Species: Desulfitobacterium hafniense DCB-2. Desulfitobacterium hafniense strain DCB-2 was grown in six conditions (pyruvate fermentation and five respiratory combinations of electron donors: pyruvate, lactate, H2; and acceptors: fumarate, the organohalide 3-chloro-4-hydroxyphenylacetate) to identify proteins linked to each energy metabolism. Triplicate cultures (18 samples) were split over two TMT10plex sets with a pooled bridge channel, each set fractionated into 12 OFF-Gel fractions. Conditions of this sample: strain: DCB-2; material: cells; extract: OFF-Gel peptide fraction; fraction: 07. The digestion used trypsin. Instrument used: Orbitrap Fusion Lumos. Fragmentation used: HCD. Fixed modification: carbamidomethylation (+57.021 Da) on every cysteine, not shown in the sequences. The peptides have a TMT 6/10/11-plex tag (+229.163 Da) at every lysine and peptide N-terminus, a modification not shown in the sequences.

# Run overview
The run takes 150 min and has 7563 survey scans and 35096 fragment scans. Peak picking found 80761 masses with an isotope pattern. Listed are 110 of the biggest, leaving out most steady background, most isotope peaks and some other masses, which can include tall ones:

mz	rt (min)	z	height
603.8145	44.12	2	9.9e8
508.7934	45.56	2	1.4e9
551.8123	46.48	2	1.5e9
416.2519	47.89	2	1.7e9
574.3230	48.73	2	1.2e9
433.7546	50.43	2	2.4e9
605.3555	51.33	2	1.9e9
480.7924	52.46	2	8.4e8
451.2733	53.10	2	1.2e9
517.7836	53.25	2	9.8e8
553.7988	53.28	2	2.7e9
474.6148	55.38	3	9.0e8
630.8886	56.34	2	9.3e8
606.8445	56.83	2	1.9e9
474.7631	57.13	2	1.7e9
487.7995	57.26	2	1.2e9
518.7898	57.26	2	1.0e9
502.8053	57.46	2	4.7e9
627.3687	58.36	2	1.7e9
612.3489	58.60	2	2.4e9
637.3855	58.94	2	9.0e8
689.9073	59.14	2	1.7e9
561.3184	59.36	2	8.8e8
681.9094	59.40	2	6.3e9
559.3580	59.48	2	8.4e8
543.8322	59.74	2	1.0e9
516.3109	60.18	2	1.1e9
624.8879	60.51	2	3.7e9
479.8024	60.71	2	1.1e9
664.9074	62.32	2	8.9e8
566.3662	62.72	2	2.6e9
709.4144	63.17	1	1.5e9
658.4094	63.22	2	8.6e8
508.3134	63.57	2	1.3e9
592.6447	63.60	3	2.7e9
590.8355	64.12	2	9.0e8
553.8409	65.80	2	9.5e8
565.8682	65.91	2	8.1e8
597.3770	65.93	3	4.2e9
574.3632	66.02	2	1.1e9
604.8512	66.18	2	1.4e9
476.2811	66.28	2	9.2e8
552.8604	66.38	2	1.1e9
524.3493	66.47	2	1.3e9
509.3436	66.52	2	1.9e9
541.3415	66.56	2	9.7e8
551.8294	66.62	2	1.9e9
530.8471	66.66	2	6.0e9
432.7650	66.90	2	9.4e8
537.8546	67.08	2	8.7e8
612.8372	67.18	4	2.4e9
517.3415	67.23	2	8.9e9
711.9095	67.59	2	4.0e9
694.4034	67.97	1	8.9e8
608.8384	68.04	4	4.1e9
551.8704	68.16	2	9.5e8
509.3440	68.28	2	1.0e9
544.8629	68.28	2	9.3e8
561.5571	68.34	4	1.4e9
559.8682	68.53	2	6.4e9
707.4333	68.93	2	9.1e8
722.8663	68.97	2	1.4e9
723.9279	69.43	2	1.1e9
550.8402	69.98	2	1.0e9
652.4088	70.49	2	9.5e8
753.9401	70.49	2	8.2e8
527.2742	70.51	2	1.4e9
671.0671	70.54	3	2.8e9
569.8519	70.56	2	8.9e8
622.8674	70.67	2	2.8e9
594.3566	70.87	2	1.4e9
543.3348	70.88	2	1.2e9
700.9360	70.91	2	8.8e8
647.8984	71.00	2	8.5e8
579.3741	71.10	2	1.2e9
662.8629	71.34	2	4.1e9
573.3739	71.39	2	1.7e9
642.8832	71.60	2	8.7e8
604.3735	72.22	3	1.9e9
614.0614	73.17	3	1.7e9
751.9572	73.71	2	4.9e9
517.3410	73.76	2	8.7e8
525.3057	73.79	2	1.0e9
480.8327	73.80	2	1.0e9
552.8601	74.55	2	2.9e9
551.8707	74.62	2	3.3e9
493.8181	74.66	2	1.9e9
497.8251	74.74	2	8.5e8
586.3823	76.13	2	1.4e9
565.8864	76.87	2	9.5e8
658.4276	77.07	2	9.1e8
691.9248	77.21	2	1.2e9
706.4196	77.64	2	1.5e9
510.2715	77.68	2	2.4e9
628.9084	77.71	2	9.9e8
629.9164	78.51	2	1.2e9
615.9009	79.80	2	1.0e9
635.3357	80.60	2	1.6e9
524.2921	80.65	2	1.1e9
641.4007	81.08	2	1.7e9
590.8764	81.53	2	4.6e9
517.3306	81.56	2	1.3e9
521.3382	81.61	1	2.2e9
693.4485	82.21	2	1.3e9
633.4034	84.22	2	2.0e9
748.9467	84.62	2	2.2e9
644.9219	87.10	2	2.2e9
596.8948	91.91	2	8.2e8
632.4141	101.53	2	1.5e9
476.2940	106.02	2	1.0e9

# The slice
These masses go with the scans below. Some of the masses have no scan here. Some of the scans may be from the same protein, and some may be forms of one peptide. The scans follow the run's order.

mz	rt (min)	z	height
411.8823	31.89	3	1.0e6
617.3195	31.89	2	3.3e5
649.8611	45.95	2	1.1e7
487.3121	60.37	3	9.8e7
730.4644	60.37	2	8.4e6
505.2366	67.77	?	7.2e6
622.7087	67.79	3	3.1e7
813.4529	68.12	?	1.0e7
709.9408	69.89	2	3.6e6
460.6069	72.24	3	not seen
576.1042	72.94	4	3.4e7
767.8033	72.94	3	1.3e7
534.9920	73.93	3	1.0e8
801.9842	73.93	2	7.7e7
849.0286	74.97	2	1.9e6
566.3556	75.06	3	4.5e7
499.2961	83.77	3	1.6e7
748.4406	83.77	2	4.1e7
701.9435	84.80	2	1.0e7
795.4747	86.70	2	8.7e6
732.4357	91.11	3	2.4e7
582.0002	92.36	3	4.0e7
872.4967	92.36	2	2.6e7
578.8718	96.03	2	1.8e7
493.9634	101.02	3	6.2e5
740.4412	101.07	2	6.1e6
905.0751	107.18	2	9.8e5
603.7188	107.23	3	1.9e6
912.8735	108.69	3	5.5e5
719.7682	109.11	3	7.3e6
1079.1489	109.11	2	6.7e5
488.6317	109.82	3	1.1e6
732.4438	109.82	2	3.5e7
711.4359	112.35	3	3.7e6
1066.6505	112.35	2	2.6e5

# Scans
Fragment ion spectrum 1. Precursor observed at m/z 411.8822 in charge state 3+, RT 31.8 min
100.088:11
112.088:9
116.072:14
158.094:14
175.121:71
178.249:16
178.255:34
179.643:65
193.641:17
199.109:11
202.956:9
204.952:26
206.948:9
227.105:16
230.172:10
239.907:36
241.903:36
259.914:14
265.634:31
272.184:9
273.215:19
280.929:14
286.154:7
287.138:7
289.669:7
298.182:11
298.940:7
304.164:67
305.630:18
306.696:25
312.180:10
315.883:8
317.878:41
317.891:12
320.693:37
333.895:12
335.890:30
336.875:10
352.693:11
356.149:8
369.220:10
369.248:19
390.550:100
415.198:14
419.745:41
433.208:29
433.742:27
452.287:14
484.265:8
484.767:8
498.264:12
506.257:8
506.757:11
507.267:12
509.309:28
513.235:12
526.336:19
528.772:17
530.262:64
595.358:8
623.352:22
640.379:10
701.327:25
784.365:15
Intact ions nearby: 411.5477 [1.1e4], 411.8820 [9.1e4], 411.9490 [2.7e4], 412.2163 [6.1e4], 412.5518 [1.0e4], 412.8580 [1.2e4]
Matched peaks: {"175.12": "y1+", "304.16": "y2+", "433.21": "y3+", "530.26": "y4+", "265.63": "y4++", "701.33": "y6+", "193.64": "b1++", "352.69": "b4++", "158.09": "y1-NH3+", "286.15": "y2-H2O+", "287.14": "y2-NH3+", "415.20": "y3-H2O+", "513.24": "y4-NH3+", "784.37": "y7-CH4SO+", "526.34": "b3-CH4SO+", "640.38": "b4-CH4SO+", "390.55": "parent-CH4SO+++", "356.15": "PEE internal", "112.09": "imm R-NH3", "230.17": "tag ion"}
Proposed peptides:
* RM(+15.99)GNPEER: 99%

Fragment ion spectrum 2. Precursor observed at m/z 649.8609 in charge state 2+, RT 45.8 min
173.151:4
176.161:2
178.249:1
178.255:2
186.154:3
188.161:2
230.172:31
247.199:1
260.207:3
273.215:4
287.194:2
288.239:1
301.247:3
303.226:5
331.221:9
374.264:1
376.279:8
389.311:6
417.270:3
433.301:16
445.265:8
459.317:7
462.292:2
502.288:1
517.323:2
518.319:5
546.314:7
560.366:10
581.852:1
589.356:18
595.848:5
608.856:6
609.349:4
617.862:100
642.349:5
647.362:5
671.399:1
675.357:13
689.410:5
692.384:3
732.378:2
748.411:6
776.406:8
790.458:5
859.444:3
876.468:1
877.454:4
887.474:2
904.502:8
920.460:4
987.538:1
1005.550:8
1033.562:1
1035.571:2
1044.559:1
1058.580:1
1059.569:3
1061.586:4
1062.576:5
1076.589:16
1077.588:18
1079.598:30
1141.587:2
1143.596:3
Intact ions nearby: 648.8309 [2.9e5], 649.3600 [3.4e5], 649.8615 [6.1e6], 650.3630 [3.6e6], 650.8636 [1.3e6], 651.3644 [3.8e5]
Matched peaks: {"376.28": "y1+", "331.22": "b1+", "445.27": "b2+", "546.31": "b3+", "675.36": "b4+", "776.41": "b5+", "459.32": "y2-CH4SO+", "560.37": "y3-CH4SO+", "689.41": "y4-CH4SO+", "790.46": "y5-CH4SO+", "904.50": "y6-CH4SO+", "859.44": "b6-CH4SO+", "303.23": "a1+", "417.27": "a2+", "518.32": "a3+", "647.36": "a4+", "748.41": "a5+", "617.86": "parent-CH4SO++", "230.17": "tag ion"}
Proposed peptides:
* TNTETM(+15.99)K: 90%

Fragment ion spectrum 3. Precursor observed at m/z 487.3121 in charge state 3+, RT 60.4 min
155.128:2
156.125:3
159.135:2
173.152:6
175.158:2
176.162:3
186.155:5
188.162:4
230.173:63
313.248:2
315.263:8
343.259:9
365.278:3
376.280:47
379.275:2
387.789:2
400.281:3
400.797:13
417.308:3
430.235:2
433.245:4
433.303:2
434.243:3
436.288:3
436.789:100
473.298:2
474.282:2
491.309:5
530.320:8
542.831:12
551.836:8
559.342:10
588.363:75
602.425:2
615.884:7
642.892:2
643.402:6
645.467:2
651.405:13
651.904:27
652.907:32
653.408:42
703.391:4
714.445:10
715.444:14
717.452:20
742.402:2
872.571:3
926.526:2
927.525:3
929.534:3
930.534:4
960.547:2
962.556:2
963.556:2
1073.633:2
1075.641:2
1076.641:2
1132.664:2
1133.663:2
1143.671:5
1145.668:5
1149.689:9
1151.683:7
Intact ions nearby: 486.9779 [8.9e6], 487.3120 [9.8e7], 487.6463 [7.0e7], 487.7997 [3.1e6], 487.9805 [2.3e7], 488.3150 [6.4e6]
Matched peaks: {"376.28": "y1+", "491.31": "y2+", "588.36": "y3+", "703.39": "y4+", "559.34": "y6++", "343.26": "b1+", "400.28": "b2+", "379.28": "b3++", "872.57": "b4+", "436.79": "b4++", "542.83": "b6++", "473.30": "y2-H2O+", "474.28": "y2-NH3+", "315.26": "a1+", "530.32": "GKD internal", "230.17": "tag ion"}
Proposed peptides:
* LGKDPDK: 99%

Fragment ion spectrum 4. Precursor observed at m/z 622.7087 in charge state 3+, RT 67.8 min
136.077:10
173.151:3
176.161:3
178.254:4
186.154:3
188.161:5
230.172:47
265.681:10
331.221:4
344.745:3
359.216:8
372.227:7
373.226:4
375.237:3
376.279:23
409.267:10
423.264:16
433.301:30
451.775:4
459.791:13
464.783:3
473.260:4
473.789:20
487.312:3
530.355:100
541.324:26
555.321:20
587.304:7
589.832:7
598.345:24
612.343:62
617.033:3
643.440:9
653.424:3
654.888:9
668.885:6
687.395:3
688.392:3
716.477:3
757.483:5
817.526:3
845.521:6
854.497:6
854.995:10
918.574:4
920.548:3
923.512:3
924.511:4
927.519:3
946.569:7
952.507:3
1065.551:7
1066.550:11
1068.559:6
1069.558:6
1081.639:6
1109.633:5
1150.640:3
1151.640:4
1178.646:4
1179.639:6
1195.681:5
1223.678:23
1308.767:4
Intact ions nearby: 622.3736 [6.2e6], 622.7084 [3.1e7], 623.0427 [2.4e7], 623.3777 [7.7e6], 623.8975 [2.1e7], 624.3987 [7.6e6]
Matched peaks: {"376.28": "y1+", "433.30": "y2+", "530.36": "y3+", "265.68": "y3++", "643.44": "y4+", "757.48": "y5+", "920.55": "y6+", "1150.64": "y8+", "359.22": "b1+", "716.48": "b2+", "845.52": "b3+", "423.26": "b3++", "946.57": "b4+", "473.79": "b4++", "1109.63": "b5+", "555.32": "b5++", "1223.68": "b6+", "612.34": "b6++", "668.89": "b7++", "464.78": "b4-H2O++", "331.22": "a1+", "817.53": "a3+", "918.57": "a4+", "1081.64": "a5+", "1195.68": "a6+", "617.03": "parent-NH3+++", "487.31": "KE internal", "136.08": "imm Y", "230.17": "tag ion", "1151.64": "y8+ 13C"}
Proposed peptides:
* EKETYNLPGK: 99%

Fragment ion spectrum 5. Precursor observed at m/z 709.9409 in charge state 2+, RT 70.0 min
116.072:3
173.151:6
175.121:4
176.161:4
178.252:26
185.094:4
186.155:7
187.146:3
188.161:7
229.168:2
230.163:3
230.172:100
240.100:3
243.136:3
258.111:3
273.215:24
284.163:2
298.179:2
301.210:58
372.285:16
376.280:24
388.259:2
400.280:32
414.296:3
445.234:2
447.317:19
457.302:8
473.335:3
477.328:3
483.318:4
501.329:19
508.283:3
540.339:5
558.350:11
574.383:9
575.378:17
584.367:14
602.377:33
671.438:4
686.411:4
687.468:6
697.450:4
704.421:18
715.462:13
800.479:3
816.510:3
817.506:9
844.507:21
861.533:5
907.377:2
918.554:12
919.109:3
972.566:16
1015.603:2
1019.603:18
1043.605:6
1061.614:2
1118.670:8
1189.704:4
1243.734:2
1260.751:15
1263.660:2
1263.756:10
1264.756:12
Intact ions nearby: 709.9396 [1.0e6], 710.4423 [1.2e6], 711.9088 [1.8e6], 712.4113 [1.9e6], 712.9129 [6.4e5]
Matched peaks: {"376.28": "y1+", "447.32": "y2+", "575.38": "y3+", "704.42": "y4+", "817.51": "y5+", "918.55": "y6+", "1019.60": "y7+", "1118.67": "y8+", "301.21": "b1+", "400.28": "b2+", "501.33": "b3+", "602.38": "b4+", "715.46": "b5+", "844.51": "b6+", "972.57": "b7+", "1043.61": "b8+", "558.35": "y3-NH3+", "686.41": "y4-H2O+", "800.48": "y5-NH3+", "483.32": "b3-H2O+", "584.37": "b4-H2O+", "697.45": "b5-H2O+", "273.22": "a1+", "372.29": "a2+", "473.34": "a3+", "574.38": "a4+", "687.47": "a5+", "816.51": "a6+", "1015.60": "a8+", "240.10": "EQ-H2O internal", "243.14": "IE internal", "258.11": "EQ internal", "445.23": "TTIE internal", "230.17": "tag ion"}
Proposed peptides:
* AVTTIEQAK: 99%

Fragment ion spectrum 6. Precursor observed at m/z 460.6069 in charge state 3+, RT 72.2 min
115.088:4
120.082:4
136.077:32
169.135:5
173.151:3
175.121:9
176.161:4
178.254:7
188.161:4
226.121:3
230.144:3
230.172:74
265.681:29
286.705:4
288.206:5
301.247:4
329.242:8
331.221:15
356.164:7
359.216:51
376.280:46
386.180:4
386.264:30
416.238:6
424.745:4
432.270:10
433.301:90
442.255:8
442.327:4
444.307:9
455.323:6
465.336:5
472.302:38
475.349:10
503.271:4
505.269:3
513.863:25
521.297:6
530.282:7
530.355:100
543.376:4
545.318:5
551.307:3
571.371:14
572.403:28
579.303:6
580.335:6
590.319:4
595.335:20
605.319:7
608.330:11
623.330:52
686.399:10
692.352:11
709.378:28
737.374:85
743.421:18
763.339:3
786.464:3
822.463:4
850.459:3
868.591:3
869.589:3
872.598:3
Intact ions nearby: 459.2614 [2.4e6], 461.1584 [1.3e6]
Compared with scan 4, this peptide measures about 486.31 Da lighter. Recurring here: that scan's b1+, y1+, y2+, y3+ and y3++. Shifted by that mass: that scan's b5+ to 623.33 (b3+ here), b6+ to 737.37 (b4+ here).
Matched peaks: {"376.28": "y1+", "433.30": "y2+", "530.36": "y3+", "265.68": "y3++", "359.22": "b1+", "623.33": "b3+", "737.37": "b4+", "850.46": "b5+", "442.26": "b2-H2O+", "605.32": "b3-H2O+", "331.22": "a1+", "432.27": "a2+", "595.34": "a3+", "709.38": "a4+", "822.46": "a5+", "136.08": "imm Y", "230.17": "tag ion"}
Proposed peptides:
* ETYNLPGK: 85%

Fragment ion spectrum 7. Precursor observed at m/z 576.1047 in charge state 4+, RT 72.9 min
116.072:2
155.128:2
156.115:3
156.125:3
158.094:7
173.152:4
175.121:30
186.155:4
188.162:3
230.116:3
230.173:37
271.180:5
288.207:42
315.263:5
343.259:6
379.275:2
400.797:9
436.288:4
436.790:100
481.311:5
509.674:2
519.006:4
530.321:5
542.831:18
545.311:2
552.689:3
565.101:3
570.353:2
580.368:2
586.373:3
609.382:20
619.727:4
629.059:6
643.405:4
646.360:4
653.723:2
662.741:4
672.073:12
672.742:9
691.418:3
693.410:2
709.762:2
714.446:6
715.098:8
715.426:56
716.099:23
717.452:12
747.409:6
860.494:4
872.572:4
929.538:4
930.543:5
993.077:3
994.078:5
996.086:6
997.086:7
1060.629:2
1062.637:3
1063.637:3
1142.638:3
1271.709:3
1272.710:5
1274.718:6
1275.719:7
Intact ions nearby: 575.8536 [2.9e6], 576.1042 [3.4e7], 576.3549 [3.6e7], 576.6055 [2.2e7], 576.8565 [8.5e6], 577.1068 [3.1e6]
Against scan 3, this peptide measures about 841.48 Da heavier. The peaks in common include scan 3's b1+, b3++, b4+, b4++ and b6++.
Matched peaks: {"175.12": "y1+", "288.21": "y2+", "545.31": "y4+", "646.36": "y5+", "747.41": "y6+", "860.49": "y7+", "609.38": "y8++", "715.43": "y10++", "653.72": "y13+++", "343.26": "b1+", "379.28": "b3++", "872.57": "b4+", "436.79": "b4++", "542.83": "b6++", "481.31": "b7+++", "519.01": "b8+++", "552.69": "b9+++", "586.37": "b10+++", "629.06": "b11+++", "672.07": "b12+++", "709.76": "b13+++", "158.09": "y1-NH3+", "271.18": "y2-NH3+", "315.26": "a1+", "230.12": "TQ internal", "530.32": "GKD internal", "570.35": "KDP internal", "230.17": "tag ion"}
Proposed peptides:
* LGKDPDKLTTQELR: 99%

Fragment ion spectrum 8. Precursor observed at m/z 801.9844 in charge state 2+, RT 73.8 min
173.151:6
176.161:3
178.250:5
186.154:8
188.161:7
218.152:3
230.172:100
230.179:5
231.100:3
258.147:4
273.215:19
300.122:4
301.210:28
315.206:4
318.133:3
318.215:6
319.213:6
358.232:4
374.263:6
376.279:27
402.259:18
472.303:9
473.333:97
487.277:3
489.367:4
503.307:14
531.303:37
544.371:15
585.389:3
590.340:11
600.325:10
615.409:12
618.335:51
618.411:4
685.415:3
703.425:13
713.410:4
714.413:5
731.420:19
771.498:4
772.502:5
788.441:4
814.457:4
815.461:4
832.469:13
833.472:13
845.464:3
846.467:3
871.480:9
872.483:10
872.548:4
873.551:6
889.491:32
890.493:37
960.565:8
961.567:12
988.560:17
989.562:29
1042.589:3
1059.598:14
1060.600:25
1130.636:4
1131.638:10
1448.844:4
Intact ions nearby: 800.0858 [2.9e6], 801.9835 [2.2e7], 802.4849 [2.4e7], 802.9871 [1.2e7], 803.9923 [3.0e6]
Matched peaks: {"376.28": "y1+", "473.33": "y2+", "544.37": "y3+", "615.41": "y4+", "771.50": "y6+", "872.55": "y7+", "301.21": "b1+", "402.26": "b2+", "531.30": "b3+", "618.34": "b4+", "731.42": "b5+", "832.47": "b6+", "889.49": "b7+", "988.56": "b8+", "1059.60": "b9+", "1130.64": "b10+", "600.33": "b4-H2O+", "713.41": "b5-H2O+", "814.46": "b6-H2O+", "871.48": "b7-H2O+", "273.22": "a1+", "374.26": "a2+", "503.31": "a3+", "590.34": "a4+", "703.43": "a5+", "960.57": "a8+", "231.10": "TE internal", "258.15": "TGV internal", "300.12": "TES-H2O internal", "318.13": "TES internal", "230.17": "tag ion", "833.47": "b6+ 13C"}
Proposed peptides:
* ATESITGVAAPK: 99%

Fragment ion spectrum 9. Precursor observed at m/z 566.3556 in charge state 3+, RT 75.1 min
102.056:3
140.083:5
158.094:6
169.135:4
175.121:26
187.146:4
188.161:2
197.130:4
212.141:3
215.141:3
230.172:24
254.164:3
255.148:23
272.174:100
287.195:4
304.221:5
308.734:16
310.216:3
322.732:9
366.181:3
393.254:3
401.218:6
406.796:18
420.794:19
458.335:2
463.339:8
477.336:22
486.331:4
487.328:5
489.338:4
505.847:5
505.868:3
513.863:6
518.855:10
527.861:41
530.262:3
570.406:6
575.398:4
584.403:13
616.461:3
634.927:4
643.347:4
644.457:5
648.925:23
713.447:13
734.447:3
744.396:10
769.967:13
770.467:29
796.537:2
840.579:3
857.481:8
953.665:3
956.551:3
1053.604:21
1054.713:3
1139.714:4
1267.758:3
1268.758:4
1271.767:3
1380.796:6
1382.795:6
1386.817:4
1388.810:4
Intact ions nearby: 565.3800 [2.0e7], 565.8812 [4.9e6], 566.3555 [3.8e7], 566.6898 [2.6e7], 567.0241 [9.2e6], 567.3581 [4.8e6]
Matched peaks: {"175.12": "y1+", "272.17": "y2+", "401.22": "y3+", "530.26": "y4+", "643.35": "y5+", "744.40": "y6+", "857.48": "y7+", "956.55": "y8+", "1053.60": "y9+", "287.20": "b1+", "644.46": "b2+", "322.73": "b2++", "840.58": "b4+", "420.79": "b4++", "953.67": "b5+", "477.34": "b5++", "1054.71": "b6+", "527.86": "b6++", "584.40": "b7++", "648.93": "b8++", "713.45": "b9++", "158.09": "y1-NH3+", "254.16": "y2-H2O+", "255.15": "y2-NH3+", "518.86": "b6-H2O++", "575.40": "b7-H2O++", "616.46": "a2+", "169.14": "PV-CO internal", "187.15": "LT-CO internal", "197.13": "PV internal", "215.14": "LT internal", "310.22": "PVL internal", "102.06": "imm E", "230.17": "tag ion"}
Proposed peptides:
* GKPVLTIEEPR: 99%

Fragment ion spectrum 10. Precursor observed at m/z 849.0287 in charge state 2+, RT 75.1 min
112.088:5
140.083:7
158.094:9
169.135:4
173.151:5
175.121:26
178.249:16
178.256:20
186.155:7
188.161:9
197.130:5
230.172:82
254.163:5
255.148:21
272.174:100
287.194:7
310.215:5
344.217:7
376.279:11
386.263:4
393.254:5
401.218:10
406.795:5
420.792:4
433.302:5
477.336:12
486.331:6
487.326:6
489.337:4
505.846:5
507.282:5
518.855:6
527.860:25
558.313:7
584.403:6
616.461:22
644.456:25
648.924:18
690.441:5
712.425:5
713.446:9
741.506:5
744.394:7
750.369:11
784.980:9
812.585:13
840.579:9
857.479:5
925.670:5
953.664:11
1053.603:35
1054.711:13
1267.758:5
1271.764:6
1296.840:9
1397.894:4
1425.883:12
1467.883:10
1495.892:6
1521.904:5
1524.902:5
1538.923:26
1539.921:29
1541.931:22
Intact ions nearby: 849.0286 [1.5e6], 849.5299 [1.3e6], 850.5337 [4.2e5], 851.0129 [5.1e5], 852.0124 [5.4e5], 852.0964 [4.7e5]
Same neutral mass as scan 9, in a different charge state and at about the same time. Shared peaks include that scan's b8++, b9++, y1+, y2+, y3+, y6+, y7+ and y9+.
Matched peaks: {"175.12": "y1+", "272.17": "y2+", "401.22": "y3+", "744.39": "y6+", "857.48": "y7+", "1053.60": "y9+", "287.19": "b1+", "644.46": "b2+", "741.51": "b3+", "840.58": "b4+", "953.66": "b5+", "477.34": "b5++", "1054.71": "b6+", "527.86": "b6++", "584.40": "b7++", "1296.84": "b8+", "648.92": "b8++", "1425.88": "b9+", "713.45": "b9++", "158.09": "y1-NH3+", "254.16": "y2-H2O+", "255.15": "y2-NH3+", "518.86": "b6-H2O++", "616.46": "a2+", "812.59": "a4+", "925.67": "a5+", "1397.89": "a9+", "169.14": "PV-CO internal", "197.13": "PV internal", "310.22": "PVL internal", "112.09": "imm R-NH3", "230.17": "tag ion"}
Proposed peptides:
* GKPVLTIEEPR: 99%

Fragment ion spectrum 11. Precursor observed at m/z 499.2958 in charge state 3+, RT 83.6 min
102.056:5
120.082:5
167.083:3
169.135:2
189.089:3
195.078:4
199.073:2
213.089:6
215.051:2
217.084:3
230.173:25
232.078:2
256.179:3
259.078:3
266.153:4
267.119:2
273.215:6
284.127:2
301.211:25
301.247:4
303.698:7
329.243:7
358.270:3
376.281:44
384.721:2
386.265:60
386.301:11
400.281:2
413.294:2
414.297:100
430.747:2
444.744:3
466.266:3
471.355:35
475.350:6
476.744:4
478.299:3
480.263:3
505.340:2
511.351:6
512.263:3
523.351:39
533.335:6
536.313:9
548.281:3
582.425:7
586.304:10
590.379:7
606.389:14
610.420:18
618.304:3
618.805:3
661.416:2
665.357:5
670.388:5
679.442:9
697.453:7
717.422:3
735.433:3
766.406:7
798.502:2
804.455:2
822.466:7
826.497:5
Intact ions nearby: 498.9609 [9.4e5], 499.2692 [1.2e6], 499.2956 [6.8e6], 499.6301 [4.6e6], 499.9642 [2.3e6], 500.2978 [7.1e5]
Matched peaks: {"376.28": "y1+", "523.35": "y2+", "670.39": "y3+", "301.21": "b1+", "414.30": "b2+", "511.35": "b3+", "610.42": "b4+", "697.45": "b5+", "826.50": "b6+", "358.27": "y1-H2O+", "505.34": "y2-H2O+", "606.39": "y3-CH4SO+", "735.43": "y4-CH4SO+", "822.47": "y5-CH4SO+", "679.44": "b5-H2O+", "273.22": "a1+", "386.30": "a2+", "582.43": "a4+", "798.50": "a6+", "189.09": "SE-CO internal", "199.07": "SE-H2O internal", "217.08": "SE internal", "102.06": "imm E", "120.08": "imm F", "230.17": "tag ion"}
Proposed peptides:
* AIPVSEM(+15.99)FK: 99%

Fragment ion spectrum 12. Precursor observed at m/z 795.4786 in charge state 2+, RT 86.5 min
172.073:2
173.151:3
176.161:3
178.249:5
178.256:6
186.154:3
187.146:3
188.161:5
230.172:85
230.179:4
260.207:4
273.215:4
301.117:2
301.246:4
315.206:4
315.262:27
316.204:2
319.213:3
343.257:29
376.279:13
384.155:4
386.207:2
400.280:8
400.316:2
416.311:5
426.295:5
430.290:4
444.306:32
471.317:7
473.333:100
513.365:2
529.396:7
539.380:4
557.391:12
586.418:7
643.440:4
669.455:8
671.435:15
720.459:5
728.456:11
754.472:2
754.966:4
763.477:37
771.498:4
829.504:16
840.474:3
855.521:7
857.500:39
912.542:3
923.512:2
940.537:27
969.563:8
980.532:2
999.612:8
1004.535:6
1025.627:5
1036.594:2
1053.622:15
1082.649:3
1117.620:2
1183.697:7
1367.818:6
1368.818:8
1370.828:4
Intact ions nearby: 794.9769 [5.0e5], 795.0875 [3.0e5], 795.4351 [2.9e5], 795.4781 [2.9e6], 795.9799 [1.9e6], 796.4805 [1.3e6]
Matched peaks: {"376.28": "y1+", "473.33": "y2+", "586.42": "y3+", "343.26": "b1+", "444.31": "b2+", "557.39": "b3+", "671.44": "b4+", "728.46": "b5+", "857.50": "b6+", "1004.54": "b7+", "1117.62": "b8+", "669.46": "y4-CH4SO+", "855.52": "y6-CH4SO+", "969.56": "y7-CH4SO+", "1082.65": "y8-CH4SO+", "1183.70": "y9-CH4SO+", "426.30": "b2-H2O+", "539.38": "b3-H2O+", "840.47": "b6-NH3+", "940.54": "b7-CH4SO+", "1053.62": "b8-CH4SO+", "315.26": "a1+", "416.31": "a2+", "529.40": "a3+", "643.44": "a4+", "829.50": "a6+", "763.48": "parent-CH4SO++", "172.07": "NG internal", "301.12": "NGE internal", "386.21": "TING internal", "230.17": "tag ion"}
Proposed peptides:
* ITINGEM(+15.99)IPK: 99%

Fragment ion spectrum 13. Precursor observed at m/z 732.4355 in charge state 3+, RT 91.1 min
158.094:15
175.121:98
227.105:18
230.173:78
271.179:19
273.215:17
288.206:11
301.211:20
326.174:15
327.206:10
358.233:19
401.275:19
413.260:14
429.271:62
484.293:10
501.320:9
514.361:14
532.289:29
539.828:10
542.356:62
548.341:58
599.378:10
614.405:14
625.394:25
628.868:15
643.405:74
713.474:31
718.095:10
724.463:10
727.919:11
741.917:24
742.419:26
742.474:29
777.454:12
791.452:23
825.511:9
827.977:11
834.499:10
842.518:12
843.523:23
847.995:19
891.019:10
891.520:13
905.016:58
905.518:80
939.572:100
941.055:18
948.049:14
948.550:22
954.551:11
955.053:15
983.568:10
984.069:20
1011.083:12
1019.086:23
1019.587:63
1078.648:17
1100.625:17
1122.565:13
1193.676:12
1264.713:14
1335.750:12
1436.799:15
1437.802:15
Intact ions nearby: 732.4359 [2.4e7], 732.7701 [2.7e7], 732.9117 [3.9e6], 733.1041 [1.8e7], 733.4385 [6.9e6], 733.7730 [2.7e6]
Matched peaks: {"175.12": "y1+", "288.21": "y2+", "501.32": "y4+", "614.41": "y5+", "713.47": "y6+", "842.52": "y7+", "939.57": "y8+", "548.34": "y9++", "948.05": "y18++", "301.21": "b1+", "358.23": "b2+", "429.27": "b3+", "542.36": "b4+", "643.41": "b5+", "742.47": "b6+", "843.52": "b7+", "1100.63": "b10+", "628.87": "b11++", "741.92": "b13++", "791.45": "b14++", "848.00": "b15++", "905.02": "b16++", "954.55": "b17++", "158.09": "y1-NH3+", "271.18": "y2-NH3+", "484.29": "y4-NH3+", "1078.65": "y9-NH3+", "539.83": "y9-NH3++", "1193.68": "y10-NH3+", "1264.71": "y11-NH3+", "1436.80": "y13-NH3+", "625.39": "b5-H2O+", "724.46": "b6-H2O+", "825.51": "b7-H2O+", "273.22": "a1+", "401.28": "a3+", "514.36": "a4+", "227.11": "PE internal", "326.17": "PEV internal", "327.21": "VLN internal", "230.17": "tag ion", "742.42": "b13++ 13C", "905.52": "b16++ 13C", "948.55": "y18++ 13C", "955.05": "b17++ 13C", "1437.80": "y13-NH3+ 13C"}
Proposed peptides:
* AGAITVTAADRPEVLNVIR: 99%

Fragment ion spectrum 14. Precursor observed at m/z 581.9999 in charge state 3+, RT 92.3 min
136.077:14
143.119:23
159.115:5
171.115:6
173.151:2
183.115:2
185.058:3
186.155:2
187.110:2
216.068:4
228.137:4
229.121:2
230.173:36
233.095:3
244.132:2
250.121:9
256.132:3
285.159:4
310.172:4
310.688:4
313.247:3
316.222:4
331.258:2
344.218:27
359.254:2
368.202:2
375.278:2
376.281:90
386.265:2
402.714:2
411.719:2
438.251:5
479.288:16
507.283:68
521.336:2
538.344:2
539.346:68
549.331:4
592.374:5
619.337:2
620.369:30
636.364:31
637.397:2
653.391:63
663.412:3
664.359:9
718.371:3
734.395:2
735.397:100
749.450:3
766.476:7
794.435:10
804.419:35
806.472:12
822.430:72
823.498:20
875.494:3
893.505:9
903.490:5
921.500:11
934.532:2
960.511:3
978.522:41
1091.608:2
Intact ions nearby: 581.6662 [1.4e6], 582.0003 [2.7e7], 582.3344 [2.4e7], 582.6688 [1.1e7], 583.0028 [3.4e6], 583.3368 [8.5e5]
Matched peaks: {"376.28": "y1+", "539.35": "y2+", "653.39": "y3+", "766.48": "y4+", "823.50": "y5+", "344.22": "b1+", "507.28": "b2+", "620.37": "b3+", "735.40": "b4+", "822.43": "b5+", "921.50": "b6+", "978.52": "b7+", "1091.61": "b8+", "359.25": "y1-NH3+", "521.34": "y2-H2O+", "636.36": "y3-NH3+", "749.45": "y4-NH3+", "806.47": "y5-NH3+", "718.37": "b4-NH3+", "804.42": "b5-H2O+", "903.49": "b6-H2O+", "960.51": "b7-H2O+", "316.22": "a1+", "479.29": "a2+", "592.37": "a3+", "794.44": "a5+", "893.51": "a6+", "143.12": "GL-CO internal", "159.12": "SV-CO internal", "171.12": "GL internal", "187.11": "SV internal", "228.14": "LN internal", "229.12": "LD internal", "244.13": "SVG internal", "285.16": "GLN internal", "136.08": "imm Y", "230.17": "tag ion"}
Proposed peptides:
* NYLDSVGLNYK: 99%

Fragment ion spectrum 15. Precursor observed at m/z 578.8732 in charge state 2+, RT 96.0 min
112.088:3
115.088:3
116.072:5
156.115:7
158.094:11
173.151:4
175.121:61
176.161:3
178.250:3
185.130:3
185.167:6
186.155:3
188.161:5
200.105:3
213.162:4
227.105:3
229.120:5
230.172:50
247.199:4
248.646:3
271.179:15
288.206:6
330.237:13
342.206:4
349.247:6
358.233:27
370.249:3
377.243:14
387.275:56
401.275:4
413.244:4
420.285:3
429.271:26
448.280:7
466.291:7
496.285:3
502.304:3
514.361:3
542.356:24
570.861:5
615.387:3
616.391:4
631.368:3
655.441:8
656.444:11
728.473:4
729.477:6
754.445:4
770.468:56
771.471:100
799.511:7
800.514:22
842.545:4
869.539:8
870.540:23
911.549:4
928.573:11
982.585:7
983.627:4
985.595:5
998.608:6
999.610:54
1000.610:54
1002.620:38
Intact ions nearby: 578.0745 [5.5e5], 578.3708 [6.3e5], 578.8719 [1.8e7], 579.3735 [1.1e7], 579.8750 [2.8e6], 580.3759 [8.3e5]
Matched peaks: {"175.12": "y1+", "288.21": "y2+", "387.28": "y3+", "502.30": "y4+", "615.39": "y5+", "728.47": "y6+", "799.51": "y7+", "358.23": "b1+", "429.27": "b2+", "542.36": "b3+", "655.44": "b4+", "770.47": "b5+", "869.54": "b6+", "158.09": "y1-NH3+", "271.18": "y2-NH3+", "370.25": "y3-NH3+", "330.24": "a1+", "401.28": "a2+", "514.36": "a3+", "342.21": "LLD internal", "413.24": "ALLD internal", "112.09": "imm R-NH3", "230.17": "tag ion"}
Proposed peptides:
* QALLDVLR: 99%

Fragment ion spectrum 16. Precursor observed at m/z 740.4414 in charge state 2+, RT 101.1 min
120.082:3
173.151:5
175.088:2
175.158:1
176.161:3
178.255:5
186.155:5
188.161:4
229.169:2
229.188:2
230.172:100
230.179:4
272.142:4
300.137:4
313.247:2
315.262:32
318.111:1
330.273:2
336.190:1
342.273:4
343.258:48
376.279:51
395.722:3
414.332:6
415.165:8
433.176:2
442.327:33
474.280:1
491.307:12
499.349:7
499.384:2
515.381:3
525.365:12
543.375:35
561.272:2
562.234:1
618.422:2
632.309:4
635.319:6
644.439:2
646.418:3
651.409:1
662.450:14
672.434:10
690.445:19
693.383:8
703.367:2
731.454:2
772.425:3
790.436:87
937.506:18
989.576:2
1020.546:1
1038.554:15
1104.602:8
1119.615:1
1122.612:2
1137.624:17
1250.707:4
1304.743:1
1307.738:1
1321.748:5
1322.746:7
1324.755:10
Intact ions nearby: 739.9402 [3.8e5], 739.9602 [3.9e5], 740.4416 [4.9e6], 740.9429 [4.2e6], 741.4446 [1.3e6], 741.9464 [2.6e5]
Matched peaks: {"376.28": "y1+", "491.31": "y2+", "693.38": "y3+", "790.44": "y4+", "395.72": "y4++", "937.51": "y5+", "1038.55": "y6+", "1137.62": "y7+", "343.26": "b1+", "442.33": "b2+", "543.38": "b3+", "690.45": "b4+", "989.58": "b6+", "1104.60": "b7+", "474.28": "y2-NH3+", "772.43": "y4-H2O+", "1020.55": "y6-H2O+", "1119.62": "y7-H2O+", "525.37": "b3-H2O+", "672.43": "b4-H2O+", "315.26": "a1+", "414.33": "a2+", "515.38": "a3+", "662.45": "a4+", "272.14": "PW(+15.99)-CO internal", "300.14": "PW(+15.99) internal", "318.11": "W(+15.99)D internal", "415.17": "PW(+15.99)D internal", "562.23": "FPW(+15.99)D internal", "120.08": "imm F", "230.17": "tag ion"}
Proposed peptides:
* IVTFPW(+15.99)DK: 90%

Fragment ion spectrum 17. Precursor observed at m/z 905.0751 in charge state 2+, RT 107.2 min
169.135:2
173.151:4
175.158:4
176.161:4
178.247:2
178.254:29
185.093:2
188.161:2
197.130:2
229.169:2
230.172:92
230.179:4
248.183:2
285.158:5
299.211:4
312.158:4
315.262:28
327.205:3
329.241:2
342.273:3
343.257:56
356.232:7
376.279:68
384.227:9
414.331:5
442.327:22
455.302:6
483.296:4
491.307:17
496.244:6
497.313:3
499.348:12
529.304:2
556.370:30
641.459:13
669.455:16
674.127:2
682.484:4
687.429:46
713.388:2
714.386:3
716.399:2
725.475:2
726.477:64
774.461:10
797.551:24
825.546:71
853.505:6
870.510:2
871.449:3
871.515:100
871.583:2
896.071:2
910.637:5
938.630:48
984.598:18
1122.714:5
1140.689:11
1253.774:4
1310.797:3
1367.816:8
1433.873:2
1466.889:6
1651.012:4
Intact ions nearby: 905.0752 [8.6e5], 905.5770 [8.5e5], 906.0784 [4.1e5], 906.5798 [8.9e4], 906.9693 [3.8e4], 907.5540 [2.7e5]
Matched peaks: {"376.28": "y1+", "491.31": "y2+", "687.43": "y4+", "774.46": "y5+", "871.52": "y6+", "984.60": "y7+", "1140.69": "y9+", "1253.77": "y10+", "1310.80": "y11+", "1367.82": "y12+", "1466.89": "y13+", "343.26": "b1+", "442.33": "b2+", "499.35": "b3+", "556.37": "b4+", "669.46": "b5+", "726.48": "b6+", "825.55": "b7+", "938.63": "b8+", "1122.71": "b10+", "1433.87": "b13+", "853.51": "y6-H2O+", "315.26": "a1+", "414.33": "a2+", "641.46": "a5+", "797.55": "a7+", "910.64": "a8+", "896.07": "parent-H2O++", "169.14": "PV-CO internal", "185.09": "PS internal", "197.13": "PV internal", "285.16": "GGLG internal", "312.16": "PVD internal", "327.21": "VGGL internal", "496.24": "PSPVD internal", "230.17": "tag ion"}
Proposed peptides:
* IVGGLGVIPSPVDK: 99%

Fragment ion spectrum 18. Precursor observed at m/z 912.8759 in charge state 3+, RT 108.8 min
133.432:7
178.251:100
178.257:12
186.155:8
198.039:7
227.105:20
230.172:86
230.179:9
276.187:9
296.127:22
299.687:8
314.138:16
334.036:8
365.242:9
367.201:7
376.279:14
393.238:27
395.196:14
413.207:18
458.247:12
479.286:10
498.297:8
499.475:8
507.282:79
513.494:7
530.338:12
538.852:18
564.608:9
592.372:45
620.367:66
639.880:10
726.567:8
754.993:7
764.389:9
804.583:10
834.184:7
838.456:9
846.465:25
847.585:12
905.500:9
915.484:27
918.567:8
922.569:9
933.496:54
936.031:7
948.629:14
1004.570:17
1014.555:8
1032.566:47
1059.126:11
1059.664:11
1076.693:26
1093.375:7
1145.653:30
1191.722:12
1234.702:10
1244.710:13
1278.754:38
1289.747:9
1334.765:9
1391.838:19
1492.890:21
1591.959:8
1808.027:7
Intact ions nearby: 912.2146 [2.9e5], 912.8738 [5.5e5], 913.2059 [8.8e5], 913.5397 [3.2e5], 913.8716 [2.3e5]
Matched peaks: {"376.28": "y1+", "847.59": "y3+", "948.63": "y4+", "1076.69": "y5+", "538.85": "y5++", "1191.72": "y6+", "1278.75": "y7+", "639.88": "y7++", "1391.84": "y8+", "1492.89": "y9+", "1591.96": "y10+", "1059.13": "y15++", "393.24": "b1+", "507.28": "b2+", "620.37": "b3+", "846.47": "b5+", "933.50": "b6+", "1032.57": "b7+", "1145.65": "b8+", "1244.71": "b9+", "1059.66": "y5-NH3+", "530.34": "y5-NH3++", "915.48": "b6-H2O+", "1014.56": "b7-H2O+", "365.24": "a1+", "479.29": "a2+", "592.37": "a3+", "905.50": "a6+", "1004.57": "a7+", "227.11": "PE internal", "296.13": "PES-H2O internal", "314.14": "PES internal", "413.21": "PESV internal", "230.17": "tag ion"}
Proposed peptides:
* YNLPESVIVTLSDQTNKK: 99%

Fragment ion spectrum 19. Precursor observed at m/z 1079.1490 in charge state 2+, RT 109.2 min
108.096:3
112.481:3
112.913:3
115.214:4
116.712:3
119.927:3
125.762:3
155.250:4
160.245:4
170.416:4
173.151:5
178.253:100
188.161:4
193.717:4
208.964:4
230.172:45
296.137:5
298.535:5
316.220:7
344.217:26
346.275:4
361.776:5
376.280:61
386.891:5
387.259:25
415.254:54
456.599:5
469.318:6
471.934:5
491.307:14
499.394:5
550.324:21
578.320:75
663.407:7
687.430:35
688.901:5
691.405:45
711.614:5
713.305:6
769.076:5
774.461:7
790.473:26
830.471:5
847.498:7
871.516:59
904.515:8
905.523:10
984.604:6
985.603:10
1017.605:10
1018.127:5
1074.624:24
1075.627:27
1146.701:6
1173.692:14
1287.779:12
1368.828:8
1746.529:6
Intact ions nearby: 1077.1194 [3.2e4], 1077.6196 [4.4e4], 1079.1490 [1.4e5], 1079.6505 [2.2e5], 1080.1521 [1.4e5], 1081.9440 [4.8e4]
Relative to scan 17, this peptide measures about 348.15 Da heavier. The peaks in common include that scan's y1+, y2+, y4+, y5+, y6+ and y7+. Moved by the same mass: scan 17's b1+ to 691.41 (b4+ here), b2+ to 790.47 (b5+ here), b3+ to 847.50 (b6+ here), b4+ to 904.52 (b7+ here), b5+ to 1017.61 (b8+ here).
Matched peaks: {"376.28": "y1+", "491.31": "y2+", "687.43": "y4+", "774.46": "y5+", "871.52": "y6+", "984.60": "y7+", "344.22": "b1+", "415.25": "b2+", "578.32": "b3+", "691.41": "b4+", "790.47": "b5+", "847.50": "b6+", "904.52": "b7+", "1017.61": "b8+", "1074.62": "b9+", "1173.69": "b10+", "830.47": "b6-NH3+", "316.22": "a1+", "387.26": "a2+", "550.32": "a3+", "663.41": "a4+", "230.17": "tag ion", "1075.63": "b9+ 13C"}
Proposed peptides:
* NAYIVGGLGVIPSPVDK: 99%

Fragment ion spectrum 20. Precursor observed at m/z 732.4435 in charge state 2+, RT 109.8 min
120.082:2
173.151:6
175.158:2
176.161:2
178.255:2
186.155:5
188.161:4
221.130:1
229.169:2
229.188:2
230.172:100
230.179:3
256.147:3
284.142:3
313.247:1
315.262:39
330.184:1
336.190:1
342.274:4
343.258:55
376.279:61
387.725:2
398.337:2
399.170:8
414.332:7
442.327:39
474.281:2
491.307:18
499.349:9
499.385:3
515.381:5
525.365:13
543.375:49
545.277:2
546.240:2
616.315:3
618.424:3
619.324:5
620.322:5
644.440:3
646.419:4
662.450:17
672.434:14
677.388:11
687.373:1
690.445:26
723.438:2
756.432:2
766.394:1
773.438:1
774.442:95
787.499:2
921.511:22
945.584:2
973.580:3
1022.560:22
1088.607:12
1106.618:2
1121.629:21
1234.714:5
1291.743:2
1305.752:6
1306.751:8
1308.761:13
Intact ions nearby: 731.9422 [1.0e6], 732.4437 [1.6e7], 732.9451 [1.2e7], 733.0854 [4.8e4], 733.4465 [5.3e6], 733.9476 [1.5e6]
Relative to scan 16, this peptide measures about 16.00 Da lighter. The peaks in common include scan 16's b1+, b2+, b3+, b4+, y1+ and y2+. Shifted by that mass, divided by the ion's charge: scan 16's b6+ to 973.58, b7+ to 1088.61, y3+ to 677.39, y4+ to 774.44, y4++ to 387.73.
Matched peaks: {"376.28": "y1+", "491.31": "y2+", "677.39": "y3+", "774.44": "y4+", "387.73": "y4++", "921.51": "y5+", "1022.56": "y6+", "1121.63": "y7+", "343.26": "b1+", "442.33": "b2+", "543.38": "b3+", "690.45": "b4+", "787.50": "b5+", "973.58": "b6+", "1088.61": "b7+", "474.28": "y2-NH3+", "756.43": "y4-H2O+", "525.37": "b3-H2O+", "672.43": "b4-H2O+", "315.26": "a1+", "414.33": "a2+", "515.38": "a3+", "662.45": "a4+", "945.58": "a6+", "723.44": "parent-H2O++", "256.15": "PW-CO internal", "284.14": "PW internal", "399.17": "PWD internal", "546.24": "FPWD internal", "120.08": "imm F", "230.17": "tag ion"}
Proposed peptides:
* IVTFPWDK: 99%

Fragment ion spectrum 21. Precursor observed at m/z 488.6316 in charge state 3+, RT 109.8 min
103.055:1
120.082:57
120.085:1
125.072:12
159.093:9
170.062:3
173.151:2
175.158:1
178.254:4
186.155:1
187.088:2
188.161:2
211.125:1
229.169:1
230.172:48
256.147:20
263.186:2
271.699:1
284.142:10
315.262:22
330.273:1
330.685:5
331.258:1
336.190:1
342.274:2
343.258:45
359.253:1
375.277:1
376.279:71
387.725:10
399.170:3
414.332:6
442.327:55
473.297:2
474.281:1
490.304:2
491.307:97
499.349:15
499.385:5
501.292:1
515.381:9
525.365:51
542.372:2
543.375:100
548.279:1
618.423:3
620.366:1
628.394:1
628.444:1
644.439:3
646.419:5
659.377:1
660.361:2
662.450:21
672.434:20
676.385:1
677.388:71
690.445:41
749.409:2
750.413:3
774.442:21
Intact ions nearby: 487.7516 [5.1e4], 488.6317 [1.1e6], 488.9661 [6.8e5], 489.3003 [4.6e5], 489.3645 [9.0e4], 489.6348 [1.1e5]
The same neutral mass as scan 20, at another charge and at about the same time. Recurring here: that scan's b2+, b3+, b4+, y1+, y2+, y3+, y4+ and y4++.
Matched peaks: {"376.28": "y1+", "491.31": "y2+", "677.39": "y3+", "774.44": "y4+", "387.73": "y4++", "343.26": "b1+", "442.33": "b2+", "543.38": "b3+", "690.45": "b4+", "359.25": "y1-NH3+", "473.30": "y2-H2O+", "474.28": "y2-NH3+", "659.38": "y3-H2O+", "660.36": "y3-NH3+", "330.69": "y3-NH3++", "525.37": "b3-H2O+", "672.43": "b4-H2O+", "315.26": "a1+", "414.33": "a2+", "515.38": "a3+", "662.45": "a4+", "256.15": "PW-CO internal", "284.14": "PW internal", "399.17": "PWD internal", "120.08": "imm F", "159.09": "imm W", "230.17": "tag ion"}
Proposed peptides:
* IVTFPWDK: 99%

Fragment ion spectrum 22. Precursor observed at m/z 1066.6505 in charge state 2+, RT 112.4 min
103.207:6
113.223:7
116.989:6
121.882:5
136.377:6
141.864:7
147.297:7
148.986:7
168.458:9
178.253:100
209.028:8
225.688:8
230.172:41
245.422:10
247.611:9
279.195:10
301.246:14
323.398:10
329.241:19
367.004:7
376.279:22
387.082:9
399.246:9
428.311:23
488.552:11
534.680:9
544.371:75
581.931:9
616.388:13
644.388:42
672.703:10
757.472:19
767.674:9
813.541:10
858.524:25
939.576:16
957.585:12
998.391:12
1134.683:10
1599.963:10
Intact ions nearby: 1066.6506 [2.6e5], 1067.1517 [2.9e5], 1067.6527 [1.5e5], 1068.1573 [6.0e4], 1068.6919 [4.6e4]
Matched peaks: {"376.28": "y1+", "544.37": "y3+", "813.54": "y6+", "329.24": "b1+", "428.31": "b2+", "644.39": "b4+", "757.47": "b5+", "858.52": "b6+", "957.59": "b7+", "939.58": "b7-H2O+", "301.25": "a1+", "616.39": "a4+", "230.17": "tag ion"}
Proposed peptides:
* VVSEITVFGGTGVIPAK: 99%

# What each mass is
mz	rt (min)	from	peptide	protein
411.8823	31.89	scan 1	RM(+15.99)GNPEER	tetrahydrofolate synthase (B8FVG3)
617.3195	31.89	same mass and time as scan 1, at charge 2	RM(+15.99)GNPEER	tetrahydrofolate synthase (B8FVG3)
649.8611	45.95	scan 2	TNTETM(+15.99)K	nitrite reductase (cytochrome; ammonia-forming) (B8FUH1)
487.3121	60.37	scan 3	LGKDPDK	nitrite reductase (cytochrome; ammonia-forming) (B8FUH1)
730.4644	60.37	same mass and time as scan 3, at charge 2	LGKDPDK	nitrite reductase (cytochrome; ammonia-forming) (B8FUH1)
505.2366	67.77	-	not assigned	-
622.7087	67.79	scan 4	EKETYNLPGK	Ig domain protein (B8FWI4)
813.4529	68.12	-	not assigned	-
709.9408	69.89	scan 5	AVTTIEQAK	ABC transporter substrate-binding protein (B8FR72)
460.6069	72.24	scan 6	ETYNLPGK	Ig domain protein (B8FWI4)
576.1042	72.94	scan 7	LGKDPDKLTTQELR	nitrite reductase (cytochrome; ammonia-forming) (B8FUH1)
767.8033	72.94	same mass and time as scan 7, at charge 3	LGKDPDKLTTQELR	nitrite reductase (cytochrome; ammonia-forming) (B8FUH1)
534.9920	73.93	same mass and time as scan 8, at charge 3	ATESITGVAAPK	nitrite reductase (cytochrome; ammonia-forming) (B8FUH1)
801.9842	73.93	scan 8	ATESITGVAAPK	nitrite reductase (cytochrome; ammonia-forming) (B8FUH1)
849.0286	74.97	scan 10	GKPVLTIEEPR	tetrahydrofolate synthase (B8FVG3)
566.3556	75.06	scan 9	GKPVLTIEEPR	tetrahydrofolate synthase (B8FVG3)
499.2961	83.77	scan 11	AIPVSEM(+15.99)FK	ABC transporter substrate-binding protein (B8FR72)
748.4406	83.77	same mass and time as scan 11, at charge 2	AIPVSEM(+15.99)FK	ABC transporter substrate-binding protein (B8FR72)
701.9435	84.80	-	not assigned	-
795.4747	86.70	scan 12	ITINGEM(+15.99)IPK	tetrahydrofolate synthase (B8FVG3)
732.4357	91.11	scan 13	AGAITVTAADRPEVLNVIR	tetrahydrofolate synthase (B8FVG3)
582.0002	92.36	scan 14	NYLDSVGLNYK	ABC transporter substrate-binding protein (B8FR72)
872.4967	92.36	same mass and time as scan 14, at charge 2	NYLDSVGLNYK	ABC transporter substrate-binding protein (B8FR72)
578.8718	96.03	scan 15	QALLDVLR	tetrahydrofolate synthase (B8FVG3)
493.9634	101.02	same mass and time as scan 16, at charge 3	IVTFPW(+15.99)DK	nitrite reductase (cytochrome; ammonia-forming) (B8FUH1)
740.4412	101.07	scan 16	IVTFPW(+15.99)DK	nitrite reductase (cytochrome; ammonia-forming) (B8FUH1)
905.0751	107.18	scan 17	IVGGLGVIPSPVDK	Ig domain protein (B8FWI4)
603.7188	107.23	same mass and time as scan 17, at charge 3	IVGGLGVIPSPVDK	Ig domain protein (B8FWI4)
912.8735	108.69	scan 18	YNLPESVIVTLSDQTNKK	Ig domain protein (B8FWI4)
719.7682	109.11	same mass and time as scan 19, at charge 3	NAYIVGGLGVIPSPVDK	Ig domain protein (B8FWI4)
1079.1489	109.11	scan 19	NAYIVGGLGVIPSPVDK	Ig domain protein (B8FWI4)
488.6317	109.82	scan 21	IVTFPWDK	nitrite reductase (cytochrome; ammonia-forming) (B8FUH1)
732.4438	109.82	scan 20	IVTFPWDK	nitrite reductase (cytochrome; ammonia-forming) (B8FUH1)
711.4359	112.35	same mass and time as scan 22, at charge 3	VVSEITVFGGTGVIPAK	Ig domain protein (B8FWI4)
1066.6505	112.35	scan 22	VVSEITVFGGTGVIPAK	Ig domain protein (B8FWI4)

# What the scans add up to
- Scans 1, 9, 10, 12, 13 and 15: 5 peptides of tetrahydrofolate synthase (Dhaf_4360, B8FVG3). These scans cover residues 56-63, 108-117, 215-233, 410-420 and 450-457 of its 459 residues.
- Scans 2, 3, 7, 8, 16, 20 and 21: 5 peptides of nitrite reductase (cytochrome; ammonia-forming) (Dhaf_4234, B8FUH1). These scans cover residues 175-188, 207-214, 398-409 and 417-423 of its 434 residues.
- Scans 4, 6, 17, 18, 19 and 22: 6 peptides of Ig domain protein (Dhaf_4481, B8FWI4). These scans cover residues 106-122, 298-314, 338-347 and 416-433 of its 637 residues.
- Scans 5, 11 and 14: 3 peptides of ABC transporter substrate-binding protein (Dhaf_1947, B8FR72). These scans cover residues 148-156 and 179-198 of its 327 residues.